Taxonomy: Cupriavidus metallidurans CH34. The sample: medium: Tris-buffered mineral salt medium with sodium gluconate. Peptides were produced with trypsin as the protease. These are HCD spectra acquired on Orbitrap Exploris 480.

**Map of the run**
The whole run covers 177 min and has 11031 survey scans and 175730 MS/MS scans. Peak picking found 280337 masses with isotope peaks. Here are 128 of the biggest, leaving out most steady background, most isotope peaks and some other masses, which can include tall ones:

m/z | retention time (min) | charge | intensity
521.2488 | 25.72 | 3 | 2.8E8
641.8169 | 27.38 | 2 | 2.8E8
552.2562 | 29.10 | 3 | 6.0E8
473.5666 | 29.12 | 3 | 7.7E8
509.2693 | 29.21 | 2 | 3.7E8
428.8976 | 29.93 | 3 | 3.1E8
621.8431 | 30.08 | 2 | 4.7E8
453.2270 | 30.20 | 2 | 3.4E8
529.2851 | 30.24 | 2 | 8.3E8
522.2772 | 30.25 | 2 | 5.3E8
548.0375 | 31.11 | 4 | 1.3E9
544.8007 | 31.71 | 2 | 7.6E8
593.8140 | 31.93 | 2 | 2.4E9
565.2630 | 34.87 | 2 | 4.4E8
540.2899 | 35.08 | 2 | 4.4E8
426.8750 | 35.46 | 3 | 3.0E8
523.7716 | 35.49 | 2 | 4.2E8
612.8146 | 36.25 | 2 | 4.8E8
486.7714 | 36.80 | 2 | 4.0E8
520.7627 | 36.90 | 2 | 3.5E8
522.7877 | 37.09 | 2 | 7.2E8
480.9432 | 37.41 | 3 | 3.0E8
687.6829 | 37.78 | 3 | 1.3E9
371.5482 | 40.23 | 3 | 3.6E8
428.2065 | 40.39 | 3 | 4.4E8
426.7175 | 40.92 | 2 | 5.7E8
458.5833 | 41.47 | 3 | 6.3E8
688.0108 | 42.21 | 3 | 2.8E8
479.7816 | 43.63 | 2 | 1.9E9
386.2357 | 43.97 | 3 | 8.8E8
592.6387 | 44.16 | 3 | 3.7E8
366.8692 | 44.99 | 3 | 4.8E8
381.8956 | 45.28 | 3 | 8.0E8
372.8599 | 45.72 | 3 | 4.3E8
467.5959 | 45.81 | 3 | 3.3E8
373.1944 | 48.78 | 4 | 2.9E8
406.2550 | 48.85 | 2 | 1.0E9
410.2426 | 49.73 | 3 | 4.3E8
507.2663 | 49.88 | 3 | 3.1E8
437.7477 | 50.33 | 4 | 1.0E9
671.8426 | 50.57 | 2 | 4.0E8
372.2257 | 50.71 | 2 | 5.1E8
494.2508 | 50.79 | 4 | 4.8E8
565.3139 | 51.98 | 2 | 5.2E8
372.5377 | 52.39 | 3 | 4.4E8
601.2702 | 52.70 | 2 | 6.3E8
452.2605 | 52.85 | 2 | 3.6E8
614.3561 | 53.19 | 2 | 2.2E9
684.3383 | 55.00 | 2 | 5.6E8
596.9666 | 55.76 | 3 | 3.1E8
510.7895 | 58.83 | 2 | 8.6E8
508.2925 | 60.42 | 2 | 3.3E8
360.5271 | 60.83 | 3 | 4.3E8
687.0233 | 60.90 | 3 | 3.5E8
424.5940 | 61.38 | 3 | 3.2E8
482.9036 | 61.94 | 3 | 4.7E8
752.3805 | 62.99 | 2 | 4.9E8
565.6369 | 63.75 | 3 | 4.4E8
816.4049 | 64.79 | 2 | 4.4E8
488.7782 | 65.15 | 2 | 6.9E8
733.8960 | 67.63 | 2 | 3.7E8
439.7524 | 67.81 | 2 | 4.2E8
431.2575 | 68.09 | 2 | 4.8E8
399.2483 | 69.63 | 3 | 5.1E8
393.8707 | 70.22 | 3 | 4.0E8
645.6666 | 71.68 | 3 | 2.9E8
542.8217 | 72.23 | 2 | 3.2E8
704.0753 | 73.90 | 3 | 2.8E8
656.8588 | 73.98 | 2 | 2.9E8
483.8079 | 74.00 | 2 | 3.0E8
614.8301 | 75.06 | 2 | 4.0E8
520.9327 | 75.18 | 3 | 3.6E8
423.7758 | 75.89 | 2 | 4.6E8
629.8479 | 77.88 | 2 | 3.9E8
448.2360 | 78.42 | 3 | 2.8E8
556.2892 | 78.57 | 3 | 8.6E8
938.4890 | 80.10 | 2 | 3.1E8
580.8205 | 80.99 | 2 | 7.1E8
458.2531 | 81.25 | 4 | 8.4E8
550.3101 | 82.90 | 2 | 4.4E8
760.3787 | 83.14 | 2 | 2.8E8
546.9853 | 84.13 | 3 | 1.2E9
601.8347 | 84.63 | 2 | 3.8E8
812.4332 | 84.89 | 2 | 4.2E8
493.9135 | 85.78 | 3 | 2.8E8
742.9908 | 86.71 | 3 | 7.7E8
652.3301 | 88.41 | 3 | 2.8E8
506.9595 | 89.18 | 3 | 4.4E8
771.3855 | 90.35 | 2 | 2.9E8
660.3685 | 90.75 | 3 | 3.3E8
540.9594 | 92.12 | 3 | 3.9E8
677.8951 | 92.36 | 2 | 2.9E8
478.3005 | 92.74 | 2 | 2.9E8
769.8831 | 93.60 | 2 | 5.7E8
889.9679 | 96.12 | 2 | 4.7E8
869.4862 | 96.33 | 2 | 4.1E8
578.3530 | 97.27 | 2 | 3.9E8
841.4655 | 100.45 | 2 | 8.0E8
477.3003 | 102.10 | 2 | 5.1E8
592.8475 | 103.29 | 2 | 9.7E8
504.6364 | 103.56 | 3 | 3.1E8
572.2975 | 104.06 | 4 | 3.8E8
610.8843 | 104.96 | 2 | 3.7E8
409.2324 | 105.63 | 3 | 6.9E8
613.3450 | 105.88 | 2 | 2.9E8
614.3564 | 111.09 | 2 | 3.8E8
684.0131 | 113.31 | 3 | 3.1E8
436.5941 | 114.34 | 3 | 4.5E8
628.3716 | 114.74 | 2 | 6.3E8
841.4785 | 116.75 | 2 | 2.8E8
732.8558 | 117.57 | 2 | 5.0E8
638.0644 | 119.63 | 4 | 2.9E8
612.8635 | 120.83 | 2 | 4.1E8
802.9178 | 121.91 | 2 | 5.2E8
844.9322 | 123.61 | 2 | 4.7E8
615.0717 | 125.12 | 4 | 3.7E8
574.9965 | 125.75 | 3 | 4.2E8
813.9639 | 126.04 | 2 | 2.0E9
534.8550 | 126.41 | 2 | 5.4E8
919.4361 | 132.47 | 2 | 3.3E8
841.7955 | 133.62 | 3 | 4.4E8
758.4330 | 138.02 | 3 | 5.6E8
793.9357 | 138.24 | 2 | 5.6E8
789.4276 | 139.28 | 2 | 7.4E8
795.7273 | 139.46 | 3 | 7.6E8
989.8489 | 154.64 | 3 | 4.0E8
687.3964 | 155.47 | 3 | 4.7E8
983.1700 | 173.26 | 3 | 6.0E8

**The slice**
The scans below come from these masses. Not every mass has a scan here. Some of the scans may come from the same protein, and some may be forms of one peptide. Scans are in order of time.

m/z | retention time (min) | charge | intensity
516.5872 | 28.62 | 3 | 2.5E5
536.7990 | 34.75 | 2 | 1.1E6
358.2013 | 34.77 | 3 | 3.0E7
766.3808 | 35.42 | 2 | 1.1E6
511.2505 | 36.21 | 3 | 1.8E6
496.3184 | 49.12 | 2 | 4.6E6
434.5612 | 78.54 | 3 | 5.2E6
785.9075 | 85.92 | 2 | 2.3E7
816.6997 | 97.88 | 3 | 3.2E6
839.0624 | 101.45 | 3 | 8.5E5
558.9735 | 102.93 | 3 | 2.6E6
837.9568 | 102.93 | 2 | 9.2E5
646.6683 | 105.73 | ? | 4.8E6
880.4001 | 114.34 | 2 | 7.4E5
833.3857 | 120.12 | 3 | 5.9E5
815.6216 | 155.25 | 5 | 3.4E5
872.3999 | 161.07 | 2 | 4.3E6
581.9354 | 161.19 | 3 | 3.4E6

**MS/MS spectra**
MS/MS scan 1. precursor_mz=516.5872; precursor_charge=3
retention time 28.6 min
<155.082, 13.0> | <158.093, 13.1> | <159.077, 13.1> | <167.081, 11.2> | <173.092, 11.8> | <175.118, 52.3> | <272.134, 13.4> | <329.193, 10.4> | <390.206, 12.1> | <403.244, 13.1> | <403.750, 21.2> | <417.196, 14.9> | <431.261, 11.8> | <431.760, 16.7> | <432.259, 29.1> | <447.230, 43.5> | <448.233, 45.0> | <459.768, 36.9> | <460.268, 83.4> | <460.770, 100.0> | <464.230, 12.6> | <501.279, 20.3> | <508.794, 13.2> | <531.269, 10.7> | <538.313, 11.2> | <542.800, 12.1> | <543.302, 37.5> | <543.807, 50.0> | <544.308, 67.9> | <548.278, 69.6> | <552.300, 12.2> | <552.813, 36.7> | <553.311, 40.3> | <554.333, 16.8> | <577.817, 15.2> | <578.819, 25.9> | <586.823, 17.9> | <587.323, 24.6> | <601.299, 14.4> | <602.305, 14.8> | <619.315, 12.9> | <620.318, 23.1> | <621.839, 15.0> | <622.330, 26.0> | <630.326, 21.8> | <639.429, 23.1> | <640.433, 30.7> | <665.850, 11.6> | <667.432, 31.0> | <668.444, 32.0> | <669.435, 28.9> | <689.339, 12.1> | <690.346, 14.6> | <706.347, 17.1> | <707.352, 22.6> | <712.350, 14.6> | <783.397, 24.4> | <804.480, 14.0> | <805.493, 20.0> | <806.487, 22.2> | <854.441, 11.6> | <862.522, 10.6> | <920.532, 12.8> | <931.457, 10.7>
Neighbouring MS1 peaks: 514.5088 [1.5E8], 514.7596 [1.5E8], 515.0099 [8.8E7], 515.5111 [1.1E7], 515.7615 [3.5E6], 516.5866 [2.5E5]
Candidate peptides:
1. LDRPATEAETAAM(ox)R (prob. 90%)
From: D-aminoacylase (N-acyl-D-amino-acid deacylase) (Rmet_4772, Q1LDZ2)
Fragment annotation: 158.093: y1-NH3, 175.118: y1, 329.193: y3-CH4SO, 464.230: y4, 501.279: y5-CH4SO, 553.311: b5, 630.326: y6-CH4SO, 783.397: b7, 854.441: b8, 931.457: y9-CH4SO

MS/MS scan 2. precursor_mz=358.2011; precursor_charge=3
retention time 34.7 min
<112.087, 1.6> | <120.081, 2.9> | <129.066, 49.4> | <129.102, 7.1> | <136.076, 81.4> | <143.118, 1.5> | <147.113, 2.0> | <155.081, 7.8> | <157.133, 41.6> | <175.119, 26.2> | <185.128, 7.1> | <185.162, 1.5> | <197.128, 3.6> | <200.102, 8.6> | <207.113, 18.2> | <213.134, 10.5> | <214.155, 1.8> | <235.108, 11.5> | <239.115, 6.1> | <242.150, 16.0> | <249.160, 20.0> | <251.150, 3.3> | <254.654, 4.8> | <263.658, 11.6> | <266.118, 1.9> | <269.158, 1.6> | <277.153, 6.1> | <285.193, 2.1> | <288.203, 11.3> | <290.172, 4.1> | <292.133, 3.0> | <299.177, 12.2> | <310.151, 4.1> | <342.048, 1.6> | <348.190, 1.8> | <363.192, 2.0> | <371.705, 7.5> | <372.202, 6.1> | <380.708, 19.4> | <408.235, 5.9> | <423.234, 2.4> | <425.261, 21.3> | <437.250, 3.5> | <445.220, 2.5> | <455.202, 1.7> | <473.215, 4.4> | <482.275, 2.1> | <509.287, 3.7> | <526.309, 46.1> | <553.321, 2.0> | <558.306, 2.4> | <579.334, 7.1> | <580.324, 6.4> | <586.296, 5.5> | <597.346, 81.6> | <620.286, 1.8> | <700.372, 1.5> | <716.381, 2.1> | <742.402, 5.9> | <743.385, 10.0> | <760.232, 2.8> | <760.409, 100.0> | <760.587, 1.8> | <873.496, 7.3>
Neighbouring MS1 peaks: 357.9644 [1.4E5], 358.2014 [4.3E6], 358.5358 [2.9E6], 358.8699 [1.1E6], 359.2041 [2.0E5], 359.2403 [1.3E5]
Candidate peptides:
1. AGAIYATHLR (prob. 99%)
From: D-aminoacylase (N-acyl-D-amino-acid deacylase) (Rmet_4772, Q1LDZ2)
Fragment annotation: 112.087: Imm-R-NH3, 129.066: b2, 136.076: Imm-Y, 157.133: internal AI-CO, 175.119: y1, 185.128: internal AI, 200.102: b3, 207.113: internal YA-CO, 213.134: y3++, 235.108: internal YA, 239.115: internal TH, 242.150: internal GAI, 249.160: internal IY-CO, 251.150: internal HL, 254.654: y4-H2O++, 263.658: y4++, 277.153: internal IY, 288.203: y2, 290.172: y5-H2O++, 299.177: y5++, 310.151: internal ATH, 348.190: internal AIY, 371.705: y6-H2O++, 380.708: y6++, 408.235: y3-NH3, 423.234: internal ATHL, 425.261: y3, 437.250: y7++, 473.215: internal YATH, 509.287: y4-NH3, 526.309: y4, 579.334: y5-H2O, 580.324: y5-NH3, 597.346: y5, 742.402: y6-H2O, 743.385: y6-NH3, 760.409: y6, 873.496: y7

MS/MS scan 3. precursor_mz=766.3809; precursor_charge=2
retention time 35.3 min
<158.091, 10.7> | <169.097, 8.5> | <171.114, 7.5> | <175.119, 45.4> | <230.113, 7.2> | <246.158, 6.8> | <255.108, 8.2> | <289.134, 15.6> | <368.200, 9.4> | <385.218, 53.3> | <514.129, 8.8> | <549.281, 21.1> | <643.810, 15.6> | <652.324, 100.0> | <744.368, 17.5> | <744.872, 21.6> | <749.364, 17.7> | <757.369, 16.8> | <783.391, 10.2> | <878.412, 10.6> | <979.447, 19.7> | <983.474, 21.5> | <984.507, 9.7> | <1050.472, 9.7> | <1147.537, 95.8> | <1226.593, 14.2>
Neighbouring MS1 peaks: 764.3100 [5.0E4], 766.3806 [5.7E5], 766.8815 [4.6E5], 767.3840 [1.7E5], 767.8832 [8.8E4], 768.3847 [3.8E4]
Candidate peptides:
1. LDRPATEAETAAMR (prob. 99%)
From: D-aminoacylase (N-acyl-D-amino-acid deacylase) (Rmet_4772, Q1LDZ2)
Fragment annotation: 158.091: y1-NH3, 169.097: internal PA, 175.119: y1, 289.134: y2-NH3, 385.218: b3, 549.281: y5, 643.810: y12-NH3++, 652.324: y12++, 749.364: y7, 757.369: precursor-H2O++, 783.391: b7, 878.412: y8, 979.447: y9, 983.474: b9, 1050.472: y10, 1147.537: y11, 1226.593: b12

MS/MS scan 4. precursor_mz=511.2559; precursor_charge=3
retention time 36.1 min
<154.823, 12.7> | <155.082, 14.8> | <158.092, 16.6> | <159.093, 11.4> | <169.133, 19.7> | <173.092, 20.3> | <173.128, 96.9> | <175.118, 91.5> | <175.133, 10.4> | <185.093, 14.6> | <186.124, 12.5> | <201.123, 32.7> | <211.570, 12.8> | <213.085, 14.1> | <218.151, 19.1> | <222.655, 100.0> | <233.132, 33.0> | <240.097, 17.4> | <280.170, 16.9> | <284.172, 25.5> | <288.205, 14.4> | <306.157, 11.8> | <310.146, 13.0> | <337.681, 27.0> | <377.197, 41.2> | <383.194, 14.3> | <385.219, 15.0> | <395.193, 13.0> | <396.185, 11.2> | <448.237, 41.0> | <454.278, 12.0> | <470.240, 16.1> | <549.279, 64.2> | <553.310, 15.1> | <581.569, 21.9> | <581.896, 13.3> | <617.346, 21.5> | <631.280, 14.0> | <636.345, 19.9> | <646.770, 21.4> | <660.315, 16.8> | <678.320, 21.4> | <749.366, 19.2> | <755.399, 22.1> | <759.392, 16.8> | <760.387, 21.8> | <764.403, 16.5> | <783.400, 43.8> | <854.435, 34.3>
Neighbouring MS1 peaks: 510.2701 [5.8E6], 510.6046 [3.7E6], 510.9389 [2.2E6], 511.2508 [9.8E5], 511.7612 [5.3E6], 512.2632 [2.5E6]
The same neutral mass as scan 3, at another charge. Recurring here: scan 3's b3, b7, y1, y5 and y7.
Candidate peptides:
1. LDRPATEAETAAMR (prob. 99%)
From: D-aminoacylase (N-acyl-D-amino-acid deacylase) (Rmet_4772, Q1LDZ2)
Fragment annotation: 155.082: internal AT-H2O, 158.092: y1-NH3, 173.092: internal AT, 175.118: y1, 201.123: a2, 306.157: y2, 377.197: y3, 383.194: b7-H2O++, 385.219: b3, 448.237: y4, 549.279: y5, 553.310: b5, 636.345: b6-H2O, 660.315: y6-H2O, 678.320: y6, 749.366: y7, 755.399: a7, 783.400: b7, 854.435: b8

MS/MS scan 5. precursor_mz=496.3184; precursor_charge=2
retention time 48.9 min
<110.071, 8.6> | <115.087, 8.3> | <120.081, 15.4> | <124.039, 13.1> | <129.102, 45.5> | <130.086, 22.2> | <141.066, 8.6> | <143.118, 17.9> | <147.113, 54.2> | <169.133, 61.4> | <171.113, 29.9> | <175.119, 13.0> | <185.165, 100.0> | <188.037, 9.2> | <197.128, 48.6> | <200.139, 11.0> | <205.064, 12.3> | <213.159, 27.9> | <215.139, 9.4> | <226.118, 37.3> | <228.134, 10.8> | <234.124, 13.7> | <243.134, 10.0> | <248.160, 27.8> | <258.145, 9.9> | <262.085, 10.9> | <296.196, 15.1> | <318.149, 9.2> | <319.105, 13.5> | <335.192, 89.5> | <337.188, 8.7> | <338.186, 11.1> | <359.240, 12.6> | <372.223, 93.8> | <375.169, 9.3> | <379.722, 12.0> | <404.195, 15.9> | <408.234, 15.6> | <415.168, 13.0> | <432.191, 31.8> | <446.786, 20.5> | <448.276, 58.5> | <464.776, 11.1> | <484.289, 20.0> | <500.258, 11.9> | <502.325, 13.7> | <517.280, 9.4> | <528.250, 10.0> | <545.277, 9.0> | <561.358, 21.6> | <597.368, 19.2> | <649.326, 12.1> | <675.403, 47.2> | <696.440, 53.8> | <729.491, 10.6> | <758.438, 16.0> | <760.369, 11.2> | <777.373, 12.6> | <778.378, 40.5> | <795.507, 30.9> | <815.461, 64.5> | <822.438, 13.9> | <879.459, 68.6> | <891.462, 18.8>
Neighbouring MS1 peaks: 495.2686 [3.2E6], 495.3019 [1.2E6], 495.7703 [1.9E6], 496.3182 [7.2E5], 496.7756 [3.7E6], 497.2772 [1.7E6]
Candidate peptides:
1. VPVVISHLK (prob. 99%)
From: D-aminoacylase (N-acyl-D-amino-acid deacylase) (Rmet_4772, Q1LDZ2)
Fragment annotation: 110.071: Imm-H, 129.102: y1-H2O, 130.086: y1-NH3, 147.113: y1, 169.133: a2, 197.128: b2, 296.196: b3, 446.786: y8++, 484.289: y4, 597.368: y5, 696.440: y6, 795.507: y7
Likely also present: LGM(ox)NIISTK/2 at m/z 496.78, with 171.113: b2, 248.160: y2, 318.149: b3, 335.192: y3, 432.191: b4, 448.276: y4, 545.277: b5, 561.358: y5, 675.403: y6, 822.438: y7, 879.459: y8

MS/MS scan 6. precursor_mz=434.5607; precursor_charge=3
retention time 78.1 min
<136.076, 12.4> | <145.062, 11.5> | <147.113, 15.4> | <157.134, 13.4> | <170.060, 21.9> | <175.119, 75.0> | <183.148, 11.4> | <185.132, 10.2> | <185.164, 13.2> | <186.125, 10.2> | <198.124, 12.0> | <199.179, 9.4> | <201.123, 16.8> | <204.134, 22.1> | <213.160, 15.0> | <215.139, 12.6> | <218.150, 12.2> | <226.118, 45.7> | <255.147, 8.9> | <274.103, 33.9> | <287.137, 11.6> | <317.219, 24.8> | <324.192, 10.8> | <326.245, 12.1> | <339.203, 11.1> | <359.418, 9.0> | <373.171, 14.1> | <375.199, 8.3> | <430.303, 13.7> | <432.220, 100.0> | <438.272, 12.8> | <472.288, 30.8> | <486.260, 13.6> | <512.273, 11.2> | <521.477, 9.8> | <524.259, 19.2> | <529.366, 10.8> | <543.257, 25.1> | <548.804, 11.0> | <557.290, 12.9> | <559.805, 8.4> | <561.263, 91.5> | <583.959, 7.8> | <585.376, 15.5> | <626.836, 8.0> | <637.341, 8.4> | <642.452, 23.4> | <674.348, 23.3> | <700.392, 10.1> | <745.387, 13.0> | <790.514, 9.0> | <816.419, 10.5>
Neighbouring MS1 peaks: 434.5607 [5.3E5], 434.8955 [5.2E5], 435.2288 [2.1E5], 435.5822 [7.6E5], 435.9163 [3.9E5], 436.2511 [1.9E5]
Candidate peptides:
1. SGEVLAALEGAER (prob. 99%)
From: D-aminoacylase (N-acyl-D-amino-acid deacylase) (Rmet_4772, Q1LDZ2)
Fragment annotation: 145.062: b2, 175.119: y1, 185.164: internal VL-CO, 213.160: internal VL, 274.103: b3, 287.137: y2-NH3, 373.171: b4, 375.199: y3, 432.220: y4, 486.260: b5, 543.257: y5-H2O, 557.290: b6, 561.263: y5, 674.348: y6, 745.387: y7, 816.419: y8

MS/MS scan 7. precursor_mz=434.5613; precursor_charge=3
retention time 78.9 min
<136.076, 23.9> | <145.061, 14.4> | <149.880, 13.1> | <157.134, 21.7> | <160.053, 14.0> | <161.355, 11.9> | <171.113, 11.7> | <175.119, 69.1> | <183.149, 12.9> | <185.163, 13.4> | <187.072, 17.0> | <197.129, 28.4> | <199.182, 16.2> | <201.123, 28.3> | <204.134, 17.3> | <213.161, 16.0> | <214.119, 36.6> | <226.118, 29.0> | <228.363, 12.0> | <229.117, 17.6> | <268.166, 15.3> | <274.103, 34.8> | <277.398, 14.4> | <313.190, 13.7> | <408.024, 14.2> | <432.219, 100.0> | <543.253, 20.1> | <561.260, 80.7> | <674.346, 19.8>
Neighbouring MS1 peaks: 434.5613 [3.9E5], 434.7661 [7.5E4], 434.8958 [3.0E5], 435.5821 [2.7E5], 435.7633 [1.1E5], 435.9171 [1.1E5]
Same precursor as scan 6. The peaks in common include scan 6's b2, b3, y1, y4, y5 and y6.
Candidate peptides:
1. SGEVLAALEGAER (prob. 99%)
From: D-aminoacylase (N-acyl-D-amino-acid deacylase) (Rmet_4772, Q1LDZ2)
Fragment annotation: 145.061: b2, 175.119: y1, 185.163: internal VL-CO, 187.072: internal GE, 201.123: internal EV-CO, 213.161: internal VL, 229.117: internal EV, 274.103: b3, 432.219: y4, 543.253: y5-H2O, 561.260: y5, 674.346: y6

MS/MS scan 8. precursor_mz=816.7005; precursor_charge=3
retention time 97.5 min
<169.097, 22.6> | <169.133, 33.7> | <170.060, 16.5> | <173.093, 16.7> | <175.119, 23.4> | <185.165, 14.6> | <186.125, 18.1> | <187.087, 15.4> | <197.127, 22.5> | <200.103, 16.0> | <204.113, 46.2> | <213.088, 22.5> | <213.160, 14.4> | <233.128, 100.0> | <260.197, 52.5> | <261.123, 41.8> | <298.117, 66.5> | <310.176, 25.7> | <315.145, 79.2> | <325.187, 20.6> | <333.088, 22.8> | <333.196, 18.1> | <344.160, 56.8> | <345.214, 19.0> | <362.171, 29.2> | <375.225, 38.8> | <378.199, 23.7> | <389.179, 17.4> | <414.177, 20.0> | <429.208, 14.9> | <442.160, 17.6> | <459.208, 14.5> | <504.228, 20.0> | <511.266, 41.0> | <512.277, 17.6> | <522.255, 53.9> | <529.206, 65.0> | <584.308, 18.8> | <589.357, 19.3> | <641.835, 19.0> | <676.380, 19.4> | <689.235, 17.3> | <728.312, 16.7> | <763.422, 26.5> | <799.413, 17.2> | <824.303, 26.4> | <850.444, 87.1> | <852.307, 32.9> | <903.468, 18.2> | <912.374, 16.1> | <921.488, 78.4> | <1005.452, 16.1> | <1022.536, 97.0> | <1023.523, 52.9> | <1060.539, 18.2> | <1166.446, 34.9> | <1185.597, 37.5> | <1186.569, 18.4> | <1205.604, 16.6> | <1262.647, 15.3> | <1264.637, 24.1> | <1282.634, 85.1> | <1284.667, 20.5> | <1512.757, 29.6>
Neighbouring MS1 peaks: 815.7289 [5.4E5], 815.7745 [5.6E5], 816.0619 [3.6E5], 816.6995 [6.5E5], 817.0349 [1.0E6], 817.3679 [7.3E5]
Candidate peptides:
1. WQPVGC(cam)DC(cam)YPYTASSSTLDLK (prob. 99%)
From: D-aminoacylase (N-acyl-D-amino-acid deacylase) (Rmet_4772, Q1LDZ2)
Fragment annotation: 169.133: internal PV-CO, 173.093: internal TA, 197.127: internal PV, 233.128: internal YP-CO, 260.197: y2, 261.123: internal YP, 298.117: b2-NH3, 315.145: b2, 325.187: internal QPV, 333.088: internal GC(cam)D, 344.160: internal PYT-H2O, 362.171: internal PYT, 375.225: y3, 511.266: b4, 529.206: internal PVGC(cam)D, 584.308: y11-H2O++, 589.357: y5, 641.835: y12++, 676.380: y6, 689.235: internal PVGC(cam)DC(cam), 728.312: b6, 763.422: y7, 850.444: y8, 903.468: y9-H2O, 921.488: y9, 1022.536: y10, 1166.446: b9, 1185.597: y11, 1264.637: y12-H2O, 1282.634: y12

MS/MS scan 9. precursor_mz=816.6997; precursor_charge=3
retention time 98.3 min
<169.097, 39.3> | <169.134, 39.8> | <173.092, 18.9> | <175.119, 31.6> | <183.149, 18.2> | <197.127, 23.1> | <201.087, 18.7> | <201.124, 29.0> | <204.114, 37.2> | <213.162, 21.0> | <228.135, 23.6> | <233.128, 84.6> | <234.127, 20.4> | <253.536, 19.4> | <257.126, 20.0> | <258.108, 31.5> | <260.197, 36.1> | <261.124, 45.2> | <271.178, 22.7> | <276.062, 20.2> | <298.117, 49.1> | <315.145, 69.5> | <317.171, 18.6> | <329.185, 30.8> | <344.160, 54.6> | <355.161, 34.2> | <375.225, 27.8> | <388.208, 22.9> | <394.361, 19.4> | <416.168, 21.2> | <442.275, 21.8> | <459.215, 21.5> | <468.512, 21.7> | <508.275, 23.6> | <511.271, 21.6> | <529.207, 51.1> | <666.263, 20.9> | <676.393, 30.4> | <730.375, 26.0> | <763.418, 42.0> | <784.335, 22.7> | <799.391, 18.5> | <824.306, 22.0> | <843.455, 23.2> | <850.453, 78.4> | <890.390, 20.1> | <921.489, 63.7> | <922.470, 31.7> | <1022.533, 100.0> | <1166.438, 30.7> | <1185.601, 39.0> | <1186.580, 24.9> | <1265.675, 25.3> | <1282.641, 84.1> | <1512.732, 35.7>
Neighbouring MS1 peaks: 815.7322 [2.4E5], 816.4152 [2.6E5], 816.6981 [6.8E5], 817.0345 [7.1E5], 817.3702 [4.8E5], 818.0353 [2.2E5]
Same precursor as scan 8. Recurring here: that scan's y3, y6, y7, y8, y9, y10, y11 and y12.
Candidate peptides:
1. WQPVGC(cam)DC(cam)YPYTASSSTLDLK (prob. 99%)
From: D-aminoacylase (N-acyl-D-amino-acid deacylase) (Rmet_4772, Q1LDZ2)
Fragment annotation: 260.197: y2, 298.117: b2-NH3, 315.145: b2, 375.225: y3, 511.271: b4, 529.207: internal PVGC(cam)D, 676.393: y6, 763.418: y7, 850.453: y8, 921.489: y9, 1022.533: y10, 1166.438: b9, 1185.601: y11, 1282.641: y12

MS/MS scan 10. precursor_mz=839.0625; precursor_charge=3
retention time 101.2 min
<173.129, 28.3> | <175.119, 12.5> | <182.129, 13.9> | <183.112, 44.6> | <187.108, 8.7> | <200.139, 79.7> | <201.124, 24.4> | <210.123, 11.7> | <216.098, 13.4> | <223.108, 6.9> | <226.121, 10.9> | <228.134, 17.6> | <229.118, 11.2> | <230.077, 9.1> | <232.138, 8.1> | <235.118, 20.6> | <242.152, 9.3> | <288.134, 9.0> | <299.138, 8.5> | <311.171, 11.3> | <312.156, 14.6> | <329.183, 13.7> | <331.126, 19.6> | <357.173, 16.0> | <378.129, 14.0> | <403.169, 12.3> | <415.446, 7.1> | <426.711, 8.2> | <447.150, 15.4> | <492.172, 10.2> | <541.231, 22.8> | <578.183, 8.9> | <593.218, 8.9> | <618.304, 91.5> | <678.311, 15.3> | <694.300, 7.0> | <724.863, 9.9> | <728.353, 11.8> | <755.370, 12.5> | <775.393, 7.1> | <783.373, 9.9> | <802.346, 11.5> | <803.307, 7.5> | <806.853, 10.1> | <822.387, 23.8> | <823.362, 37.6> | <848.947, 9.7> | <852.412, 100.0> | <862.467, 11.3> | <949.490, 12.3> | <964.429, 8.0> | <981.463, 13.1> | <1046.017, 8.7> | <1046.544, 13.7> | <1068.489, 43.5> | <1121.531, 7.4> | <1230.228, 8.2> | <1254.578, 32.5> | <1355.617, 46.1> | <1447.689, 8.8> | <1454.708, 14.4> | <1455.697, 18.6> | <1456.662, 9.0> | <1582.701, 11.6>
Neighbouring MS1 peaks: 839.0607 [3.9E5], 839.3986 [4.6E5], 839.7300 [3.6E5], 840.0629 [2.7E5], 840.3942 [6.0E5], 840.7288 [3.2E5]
Candidate peptides:
1. QVTNDFDIQVTWSEPHPTMGGR (prob. 99%)
From: D-aminoacylase (N-acyl-D-amino-acid deacylase) (Rmet_4772, Q1LDZ2)
Fragment annotation: 173.129: internal VT-CO, 175.119: y1, 183.112: internal VT-H2O, 200.139: a2, 201.124: internal VT, 210.123: b2-H2O, 216.098: internal TN, 228.134: b2, 229.118: internal DI, 230.077: internal ND, 232.138: y2, 235.118: internal PH, 242.152: internal IQ, 288.134: internal TW, 311.171: b3-H2O, 312.156: b3-NH3, 329.183: b3, 331.126: internal TND, 378.129: internal DFD, 426.711: y8++, 492.172: internal NDFD, 541.231: b5-NH3, 618.304: y6, 678.311: y12++, 755.370: y7, 783.373: y14-NH3++, 802.346: b7-H2O, 852.412: y8, 964.429: y9-NH3, 981.463: y9, 1068.489: y10, 1254.578: y11, 1355.617: y12, 1447.689: b12

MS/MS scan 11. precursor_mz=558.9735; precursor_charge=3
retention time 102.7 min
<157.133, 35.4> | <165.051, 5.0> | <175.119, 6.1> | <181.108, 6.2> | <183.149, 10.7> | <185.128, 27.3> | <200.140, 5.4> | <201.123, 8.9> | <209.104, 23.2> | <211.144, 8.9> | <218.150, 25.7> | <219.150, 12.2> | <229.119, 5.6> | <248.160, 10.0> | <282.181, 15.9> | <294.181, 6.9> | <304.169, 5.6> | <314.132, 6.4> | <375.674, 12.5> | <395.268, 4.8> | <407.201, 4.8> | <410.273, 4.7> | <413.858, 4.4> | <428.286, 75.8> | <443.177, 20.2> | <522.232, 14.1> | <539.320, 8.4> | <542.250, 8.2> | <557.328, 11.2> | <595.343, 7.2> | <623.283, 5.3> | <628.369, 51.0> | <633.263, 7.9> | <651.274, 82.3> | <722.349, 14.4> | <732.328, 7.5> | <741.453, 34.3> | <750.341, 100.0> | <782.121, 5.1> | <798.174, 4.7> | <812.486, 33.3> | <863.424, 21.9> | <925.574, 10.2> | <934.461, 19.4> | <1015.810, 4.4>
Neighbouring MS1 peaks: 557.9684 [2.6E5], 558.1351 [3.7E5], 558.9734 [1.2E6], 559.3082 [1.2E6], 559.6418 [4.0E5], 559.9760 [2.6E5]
Candidate peptides:
1. HAPTDEVLALAEPLAK (prob. 99%)
From: D-aminoacylase (N-acyl-D-amino-acid deacylase) (Rmet_4772, Q1LDZ2)
Fragment annotation: 157.133: internal LA-CO, 181.108: a2, 183.149: internal PL-CO, 185.128: internal LA, 200.140: y2-H2O, 201.123: y2-NH3, 209.104: b2, 211.144: internal PL, 218.150: y2, 229.119: internal EV, 282.181: internal PLA, 314.132: internal PTD, 375.674: b7++, 407.201: b4, 410.273: y4-H2O, 428.286: y4, 443.177: internal PTDE, 522.232: b5, 539.320: y5-H2O, 557.328: y5, 628.369: y6, 633.263: b6-H2O, 651.274: b6, 722.349: a7, 732.328: b7-H2O, 741.453: y7, 750.341: b7, 812.486: y8, 863.424: b8, 925.574: y9, 934.461: b9

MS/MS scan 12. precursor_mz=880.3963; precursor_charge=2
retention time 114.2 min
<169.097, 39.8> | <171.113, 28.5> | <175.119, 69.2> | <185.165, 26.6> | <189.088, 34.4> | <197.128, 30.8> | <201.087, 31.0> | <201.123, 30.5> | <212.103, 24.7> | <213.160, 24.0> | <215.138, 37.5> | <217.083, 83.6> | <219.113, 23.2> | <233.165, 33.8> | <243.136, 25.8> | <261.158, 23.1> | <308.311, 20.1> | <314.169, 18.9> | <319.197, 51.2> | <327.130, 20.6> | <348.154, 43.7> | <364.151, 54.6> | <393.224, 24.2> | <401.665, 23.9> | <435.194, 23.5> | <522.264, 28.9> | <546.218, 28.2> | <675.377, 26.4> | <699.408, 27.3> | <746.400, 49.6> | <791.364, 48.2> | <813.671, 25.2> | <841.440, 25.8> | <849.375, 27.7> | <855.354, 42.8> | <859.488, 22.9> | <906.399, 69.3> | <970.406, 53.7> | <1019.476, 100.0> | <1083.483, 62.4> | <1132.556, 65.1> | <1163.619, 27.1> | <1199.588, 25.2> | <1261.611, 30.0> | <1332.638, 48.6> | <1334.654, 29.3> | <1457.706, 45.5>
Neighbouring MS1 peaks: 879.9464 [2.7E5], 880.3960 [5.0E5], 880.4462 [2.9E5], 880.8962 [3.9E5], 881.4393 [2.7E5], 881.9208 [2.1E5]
Candidate peptides:
1. SEFAEILDAM(ox)DEAFR (prob. 99%)
From: D-aminoacylase (N-acyl-D-amino-acid deacylase) (Rmet_4772, Q1LDZ2)
Fragment annotation: 175.119: y1, 189.088: a2, 217.083: b2, 348.154: internal EFA, 364.151: b3, 393.224: y3, 435.194: b4, 522.264: y4, 546.218: b5-H2O, 855.354: y7, 906.399: y8-CH4SO, 970.406: y8, 1019.476: y9-CH4SO, 1083.483: y9, 1261.611: y11-CH4SO, 1332.638: y12-CH4SO

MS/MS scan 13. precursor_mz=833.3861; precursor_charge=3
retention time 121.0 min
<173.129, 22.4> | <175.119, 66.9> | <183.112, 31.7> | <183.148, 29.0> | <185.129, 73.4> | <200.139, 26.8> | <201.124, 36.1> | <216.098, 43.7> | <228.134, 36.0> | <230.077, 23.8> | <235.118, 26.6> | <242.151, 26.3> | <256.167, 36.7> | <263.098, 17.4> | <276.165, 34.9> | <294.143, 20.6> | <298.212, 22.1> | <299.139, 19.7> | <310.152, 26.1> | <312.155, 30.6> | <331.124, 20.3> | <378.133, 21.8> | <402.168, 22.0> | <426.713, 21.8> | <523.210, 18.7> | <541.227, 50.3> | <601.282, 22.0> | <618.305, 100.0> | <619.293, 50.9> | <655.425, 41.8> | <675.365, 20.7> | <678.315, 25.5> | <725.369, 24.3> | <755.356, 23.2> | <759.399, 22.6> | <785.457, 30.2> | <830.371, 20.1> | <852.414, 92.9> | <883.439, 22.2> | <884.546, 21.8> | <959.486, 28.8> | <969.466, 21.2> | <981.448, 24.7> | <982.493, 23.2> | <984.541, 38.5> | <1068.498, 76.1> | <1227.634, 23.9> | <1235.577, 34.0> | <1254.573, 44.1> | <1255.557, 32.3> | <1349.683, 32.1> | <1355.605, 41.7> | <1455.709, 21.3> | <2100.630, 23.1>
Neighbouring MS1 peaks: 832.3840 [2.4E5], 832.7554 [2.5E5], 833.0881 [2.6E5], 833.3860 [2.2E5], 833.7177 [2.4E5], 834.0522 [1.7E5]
Relative to scan 10, this peptide measures about 17.03 Da lighter. The peaks in common include that scan's y7, y8, y8++, y9, y10, y11, y12 and y12++. Shifted by that mass: that scan's b3 to 312.155.
Candidate peptides:
1. (pyro)-QVTNDFDIQVTWSEPHPTMGGR (prob. 90%)
From: D-aminoacylase (N-acyl-D-amino-acid deacylase) (Rmet_4772, Q1LDZ2)
Fragment annotation: 175.119: y1, 183.112: a2, 294.143: b3-H2O, 312.155: b3, 331.124: internal TND, 378.133: internal DFD, 426.713: y8++, 523.210: b5-H2O, 541.227: b5, 601.282: y6-NH3, 618.305: y6, 678.315: y12++, 755.356: y7, 852.414: y8, 981.448: y9, 1068.498: y10, 1254.573: y11, 1355.605: y12

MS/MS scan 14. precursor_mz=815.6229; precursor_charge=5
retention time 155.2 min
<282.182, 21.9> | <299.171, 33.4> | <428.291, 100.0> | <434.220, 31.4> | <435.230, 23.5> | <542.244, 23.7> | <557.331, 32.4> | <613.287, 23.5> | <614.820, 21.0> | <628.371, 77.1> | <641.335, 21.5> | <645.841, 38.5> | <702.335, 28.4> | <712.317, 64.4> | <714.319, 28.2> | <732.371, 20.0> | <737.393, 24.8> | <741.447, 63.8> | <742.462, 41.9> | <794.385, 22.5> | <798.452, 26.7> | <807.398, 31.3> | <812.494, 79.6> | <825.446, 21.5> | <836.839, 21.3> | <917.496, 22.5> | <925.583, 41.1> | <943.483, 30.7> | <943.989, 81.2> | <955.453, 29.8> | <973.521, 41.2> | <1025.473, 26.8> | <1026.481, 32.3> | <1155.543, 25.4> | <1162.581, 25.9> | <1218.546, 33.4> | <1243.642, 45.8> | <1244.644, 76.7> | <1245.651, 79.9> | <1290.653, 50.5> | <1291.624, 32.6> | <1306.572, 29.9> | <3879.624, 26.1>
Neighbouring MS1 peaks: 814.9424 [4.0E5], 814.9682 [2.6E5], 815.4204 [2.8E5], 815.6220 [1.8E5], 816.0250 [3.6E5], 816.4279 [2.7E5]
Candidate peptides:
1. GQLQEALDHGALGLSTGLAYAN(deam)AFHAPTDEVLALAEPLAK (prob. 50%)
2. GQLQEALDHGALGLSTGLAYANAFHAPTDEVLALAEPLAK picked at isotope +1 (prob. 10%)
The 1 Da shift has two readings: isotope or deamidation.
From: D-aminoacylase (N-acyl-D-amino-acid deacylase) (Rmet_4772, Q1LDZ2), if the peptide is right
Fragment annotation (top candidate): 282.182: internal PLA, 299.171: b3, 428.291: y4, 557.331: y5, 628.371: y6, 645.841: b13++, 741.447: y7, 812.494: y8, 925.583: y9, 1290.653: b13

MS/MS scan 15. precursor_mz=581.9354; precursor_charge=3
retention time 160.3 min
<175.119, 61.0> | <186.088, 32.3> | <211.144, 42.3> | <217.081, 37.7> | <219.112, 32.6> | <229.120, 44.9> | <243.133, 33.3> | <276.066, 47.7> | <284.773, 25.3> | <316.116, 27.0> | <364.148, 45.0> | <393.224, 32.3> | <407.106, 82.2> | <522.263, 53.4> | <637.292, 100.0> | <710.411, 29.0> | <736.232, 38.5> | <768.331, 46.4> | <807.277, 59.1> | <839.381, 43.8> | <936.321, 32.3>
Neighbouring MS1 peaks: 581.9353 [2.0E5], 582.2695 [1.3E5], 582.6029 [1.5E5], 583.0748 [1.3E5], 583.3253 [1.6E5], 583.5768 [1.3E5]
Compared with scan 12, this peptide measures about 15.99 Da lighter. Shared peaks include that scan's b2, b3, y1, y3 and y4.
Candidate peptides:
1. SEFAEILDAMDEAFR (prob. 99%)
From: D-aminoacylase (N-acyl-D-amino-acid deacylase) (Rmet_4772, Q1LDZ2)
Fragment annotation: 175.119: y1, 217.081: b2, 219.112: internal FA, 243.133: internal EI, 364.148: b3, 393.224: y3, 522.263: y4, 637.292: y5, 768.331: y6, 839.381: y7

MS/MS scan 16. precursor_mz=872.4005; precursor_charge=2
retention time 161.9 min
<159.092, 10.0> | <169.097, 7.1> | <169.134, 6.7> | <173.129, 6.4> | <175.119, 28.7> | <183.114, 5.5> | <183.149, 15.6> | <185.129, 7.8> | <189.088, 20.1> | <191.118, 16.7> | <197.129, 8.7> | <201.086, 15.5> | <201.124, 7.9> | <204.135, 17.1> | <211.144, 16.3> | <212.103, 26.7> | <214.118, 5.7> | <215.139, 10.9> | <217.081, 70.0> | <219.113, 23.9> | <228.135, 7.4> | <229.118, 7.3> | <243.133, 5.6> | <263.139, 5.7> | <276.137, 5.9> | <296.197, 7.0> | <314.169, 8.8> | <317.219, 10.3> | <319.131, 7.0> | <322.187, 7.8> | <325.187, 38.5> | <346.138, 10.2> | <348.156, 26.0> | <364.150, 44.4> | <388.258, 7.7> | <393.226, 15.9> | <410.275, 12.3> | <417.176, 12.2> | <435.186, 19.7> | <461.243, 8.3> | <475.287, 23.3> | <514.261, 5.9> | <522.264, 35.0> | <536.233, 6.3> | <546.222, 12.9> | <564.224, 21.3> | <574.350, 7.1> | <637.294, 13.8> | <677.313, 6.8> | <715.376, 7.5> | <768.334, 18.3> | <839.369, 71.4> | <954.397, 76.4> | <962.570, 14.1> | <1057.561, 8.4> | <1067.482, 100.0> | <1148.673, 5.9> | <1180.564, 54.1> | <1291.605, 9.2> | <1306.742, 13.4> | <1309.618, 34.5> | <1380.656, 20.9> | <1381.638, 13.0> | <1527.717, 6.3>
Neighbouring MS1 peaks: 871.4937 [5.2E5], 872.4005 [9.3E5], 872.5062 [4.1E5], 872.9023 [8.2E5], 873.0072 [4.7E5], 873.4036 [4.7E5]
Same neutral mass as scan 15, at another charge, but 2 min later. Recurring here: scan 15's b2, b3, y1, y3, y4, y5, y6 and y7.
Candidate peptides:
1. SEFAEILDAMDEAFR (prob. 99%)
From: D-aminoacylase (N-acyl-D-amino-acid deacylase) (Rmet_4772, Q1LDZ2)
Fragment annotation: 175.119: y1, 189.088: a2, 191.118: internal FA-CO, 201.086: internal AE, 201.124: internal LD-CO, 215.139: internal EI-CO, 217.081: b2, 219.113: internal FA, 229.118: internal LD, 243.133: internal EI, 314.169: internal AEI, 322.187: y2, 346.138: b3-H2O, 348.156: internal EFA, 364.150: b3, 393.226: y3, 417.176: b4-H2O, 435.186: b4, 461.243: internal FAEI, 522.264: y4, 536.233: a5, 546.222: b5-H2O, 564.224: b5, 637.294: y5, 677.313: b6, 768.334: y6, 839.369: y7, 954.397: y8, 1067.482: y9, 1180.564: y10, 1291.605: y11-H2O, 1309.618: y11, 1380.656: y12, 1527.717: y13

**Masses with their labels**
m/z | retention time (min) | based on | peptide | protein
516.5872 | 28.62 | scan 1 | LDRPATEAETAAM(ox)R | D-aminoacylase (N-acyl-D-amino-acid deacylase) (Q1LDZ2)
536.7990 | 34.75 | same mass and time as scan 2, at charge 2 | AGAIYATHLR | D-aminoacylase (N-acyl-D-amino-acid deacylase) (Q1LDZ2)
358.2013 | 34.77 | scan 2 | AGAIYATHLR | D-aminoacylase (N-acyl-D-amino-acid deacylase) (Q1LDZ2)
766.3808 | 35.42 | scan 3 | LDRPATEAETAAMR | D-aminoacylase (N-acyl-D-amino-acid deacylase) (Q1LDZ2)
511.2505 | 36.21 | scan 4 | LDRPATEAETAAMR | D-aminoacylase (N-acyl-D-amino-acid deacylase) (Q1LDZ2)
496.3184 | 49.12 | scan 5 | VPVVISHLK | D-aminoacylase (N-acyl-D-amino-acid deacylase) (Q1LDZ2)
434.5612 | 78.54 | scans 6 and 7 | SGEVLAALEGAER | D-aminoacylase (N-acyl-D-amino-acid deacylase) (Q1LDZ2)
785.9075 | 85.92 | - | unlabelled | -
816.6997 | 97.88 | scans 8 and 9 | WQPVGC(cam)DC(cam)YPYTASSSTLDLK | D-aminoacylase (N-acyl-D-amino-acid deacylase) (Q1LDZ2)
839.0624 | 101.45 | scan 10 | QVTNDFDIQVTWSEPHPTMGGR | D-aminoacylase (N-acyl-D-amino-acid deacylase) (Q1LDZ2)
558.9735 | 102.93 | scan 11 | HAPTDEVLALAEPLAK | D-aminoacylase (N-acyl-D-amino-acid deacylase) (Q1LDZ2)
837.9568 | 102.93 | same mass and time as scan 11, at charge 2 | HAPTDEVLALAEPLAK | D-aminoacylase (N-acyl-D-amino-acid deacylase) (Q1LDZ2)
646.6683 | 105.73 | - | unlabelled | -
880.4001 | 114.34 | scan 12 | SEFAEILDAM(ox)DEAFR | D-aminoacylase (N-acyl-D-amino-acid deacylase) (Q1LDZ2)
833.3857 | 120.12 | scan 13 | (pyro)-QVTNDFDIQVTWSEPHPTMGGR | D-aminoacylase (N-acyl-D-amino-acid deacylase) (Q1LDZ2)
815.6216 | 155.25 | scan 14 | GQLQEALDHGALGLSTGLAYAN(deam)AFHAPTDEVLALAEPLAK (only a guess) | D-aminoacylase (N-acyl-D-amino-acid deacylase) (Q1LDZ2), if the peptide is right
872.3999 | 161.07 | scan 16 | SEFAEILDAMDEAFR | D-aminoacylase (N-acyl-D-amino-acid deacylase) (Q1LDZ2)
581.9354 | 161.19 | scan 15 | SEFAEILDAMDEAFR | D-aminoacylase (N-acyl-D-amino-acid deacylase) (Q1LDZ2)

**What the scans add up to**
- Scans 1, 2, 3, 4, 5, 6, 7, 8, 9, 10, 11, 12, 13, 15 and 16: 8 peptides of D-aminoacylase (N-acyl-D-amino-acid deacylase) (Rmet_4772, Q1LDZ2). These scans cover residues 160-173, 198-238, 245-253 and 263-318 of its 487 residues. Scan 14 may belong here too.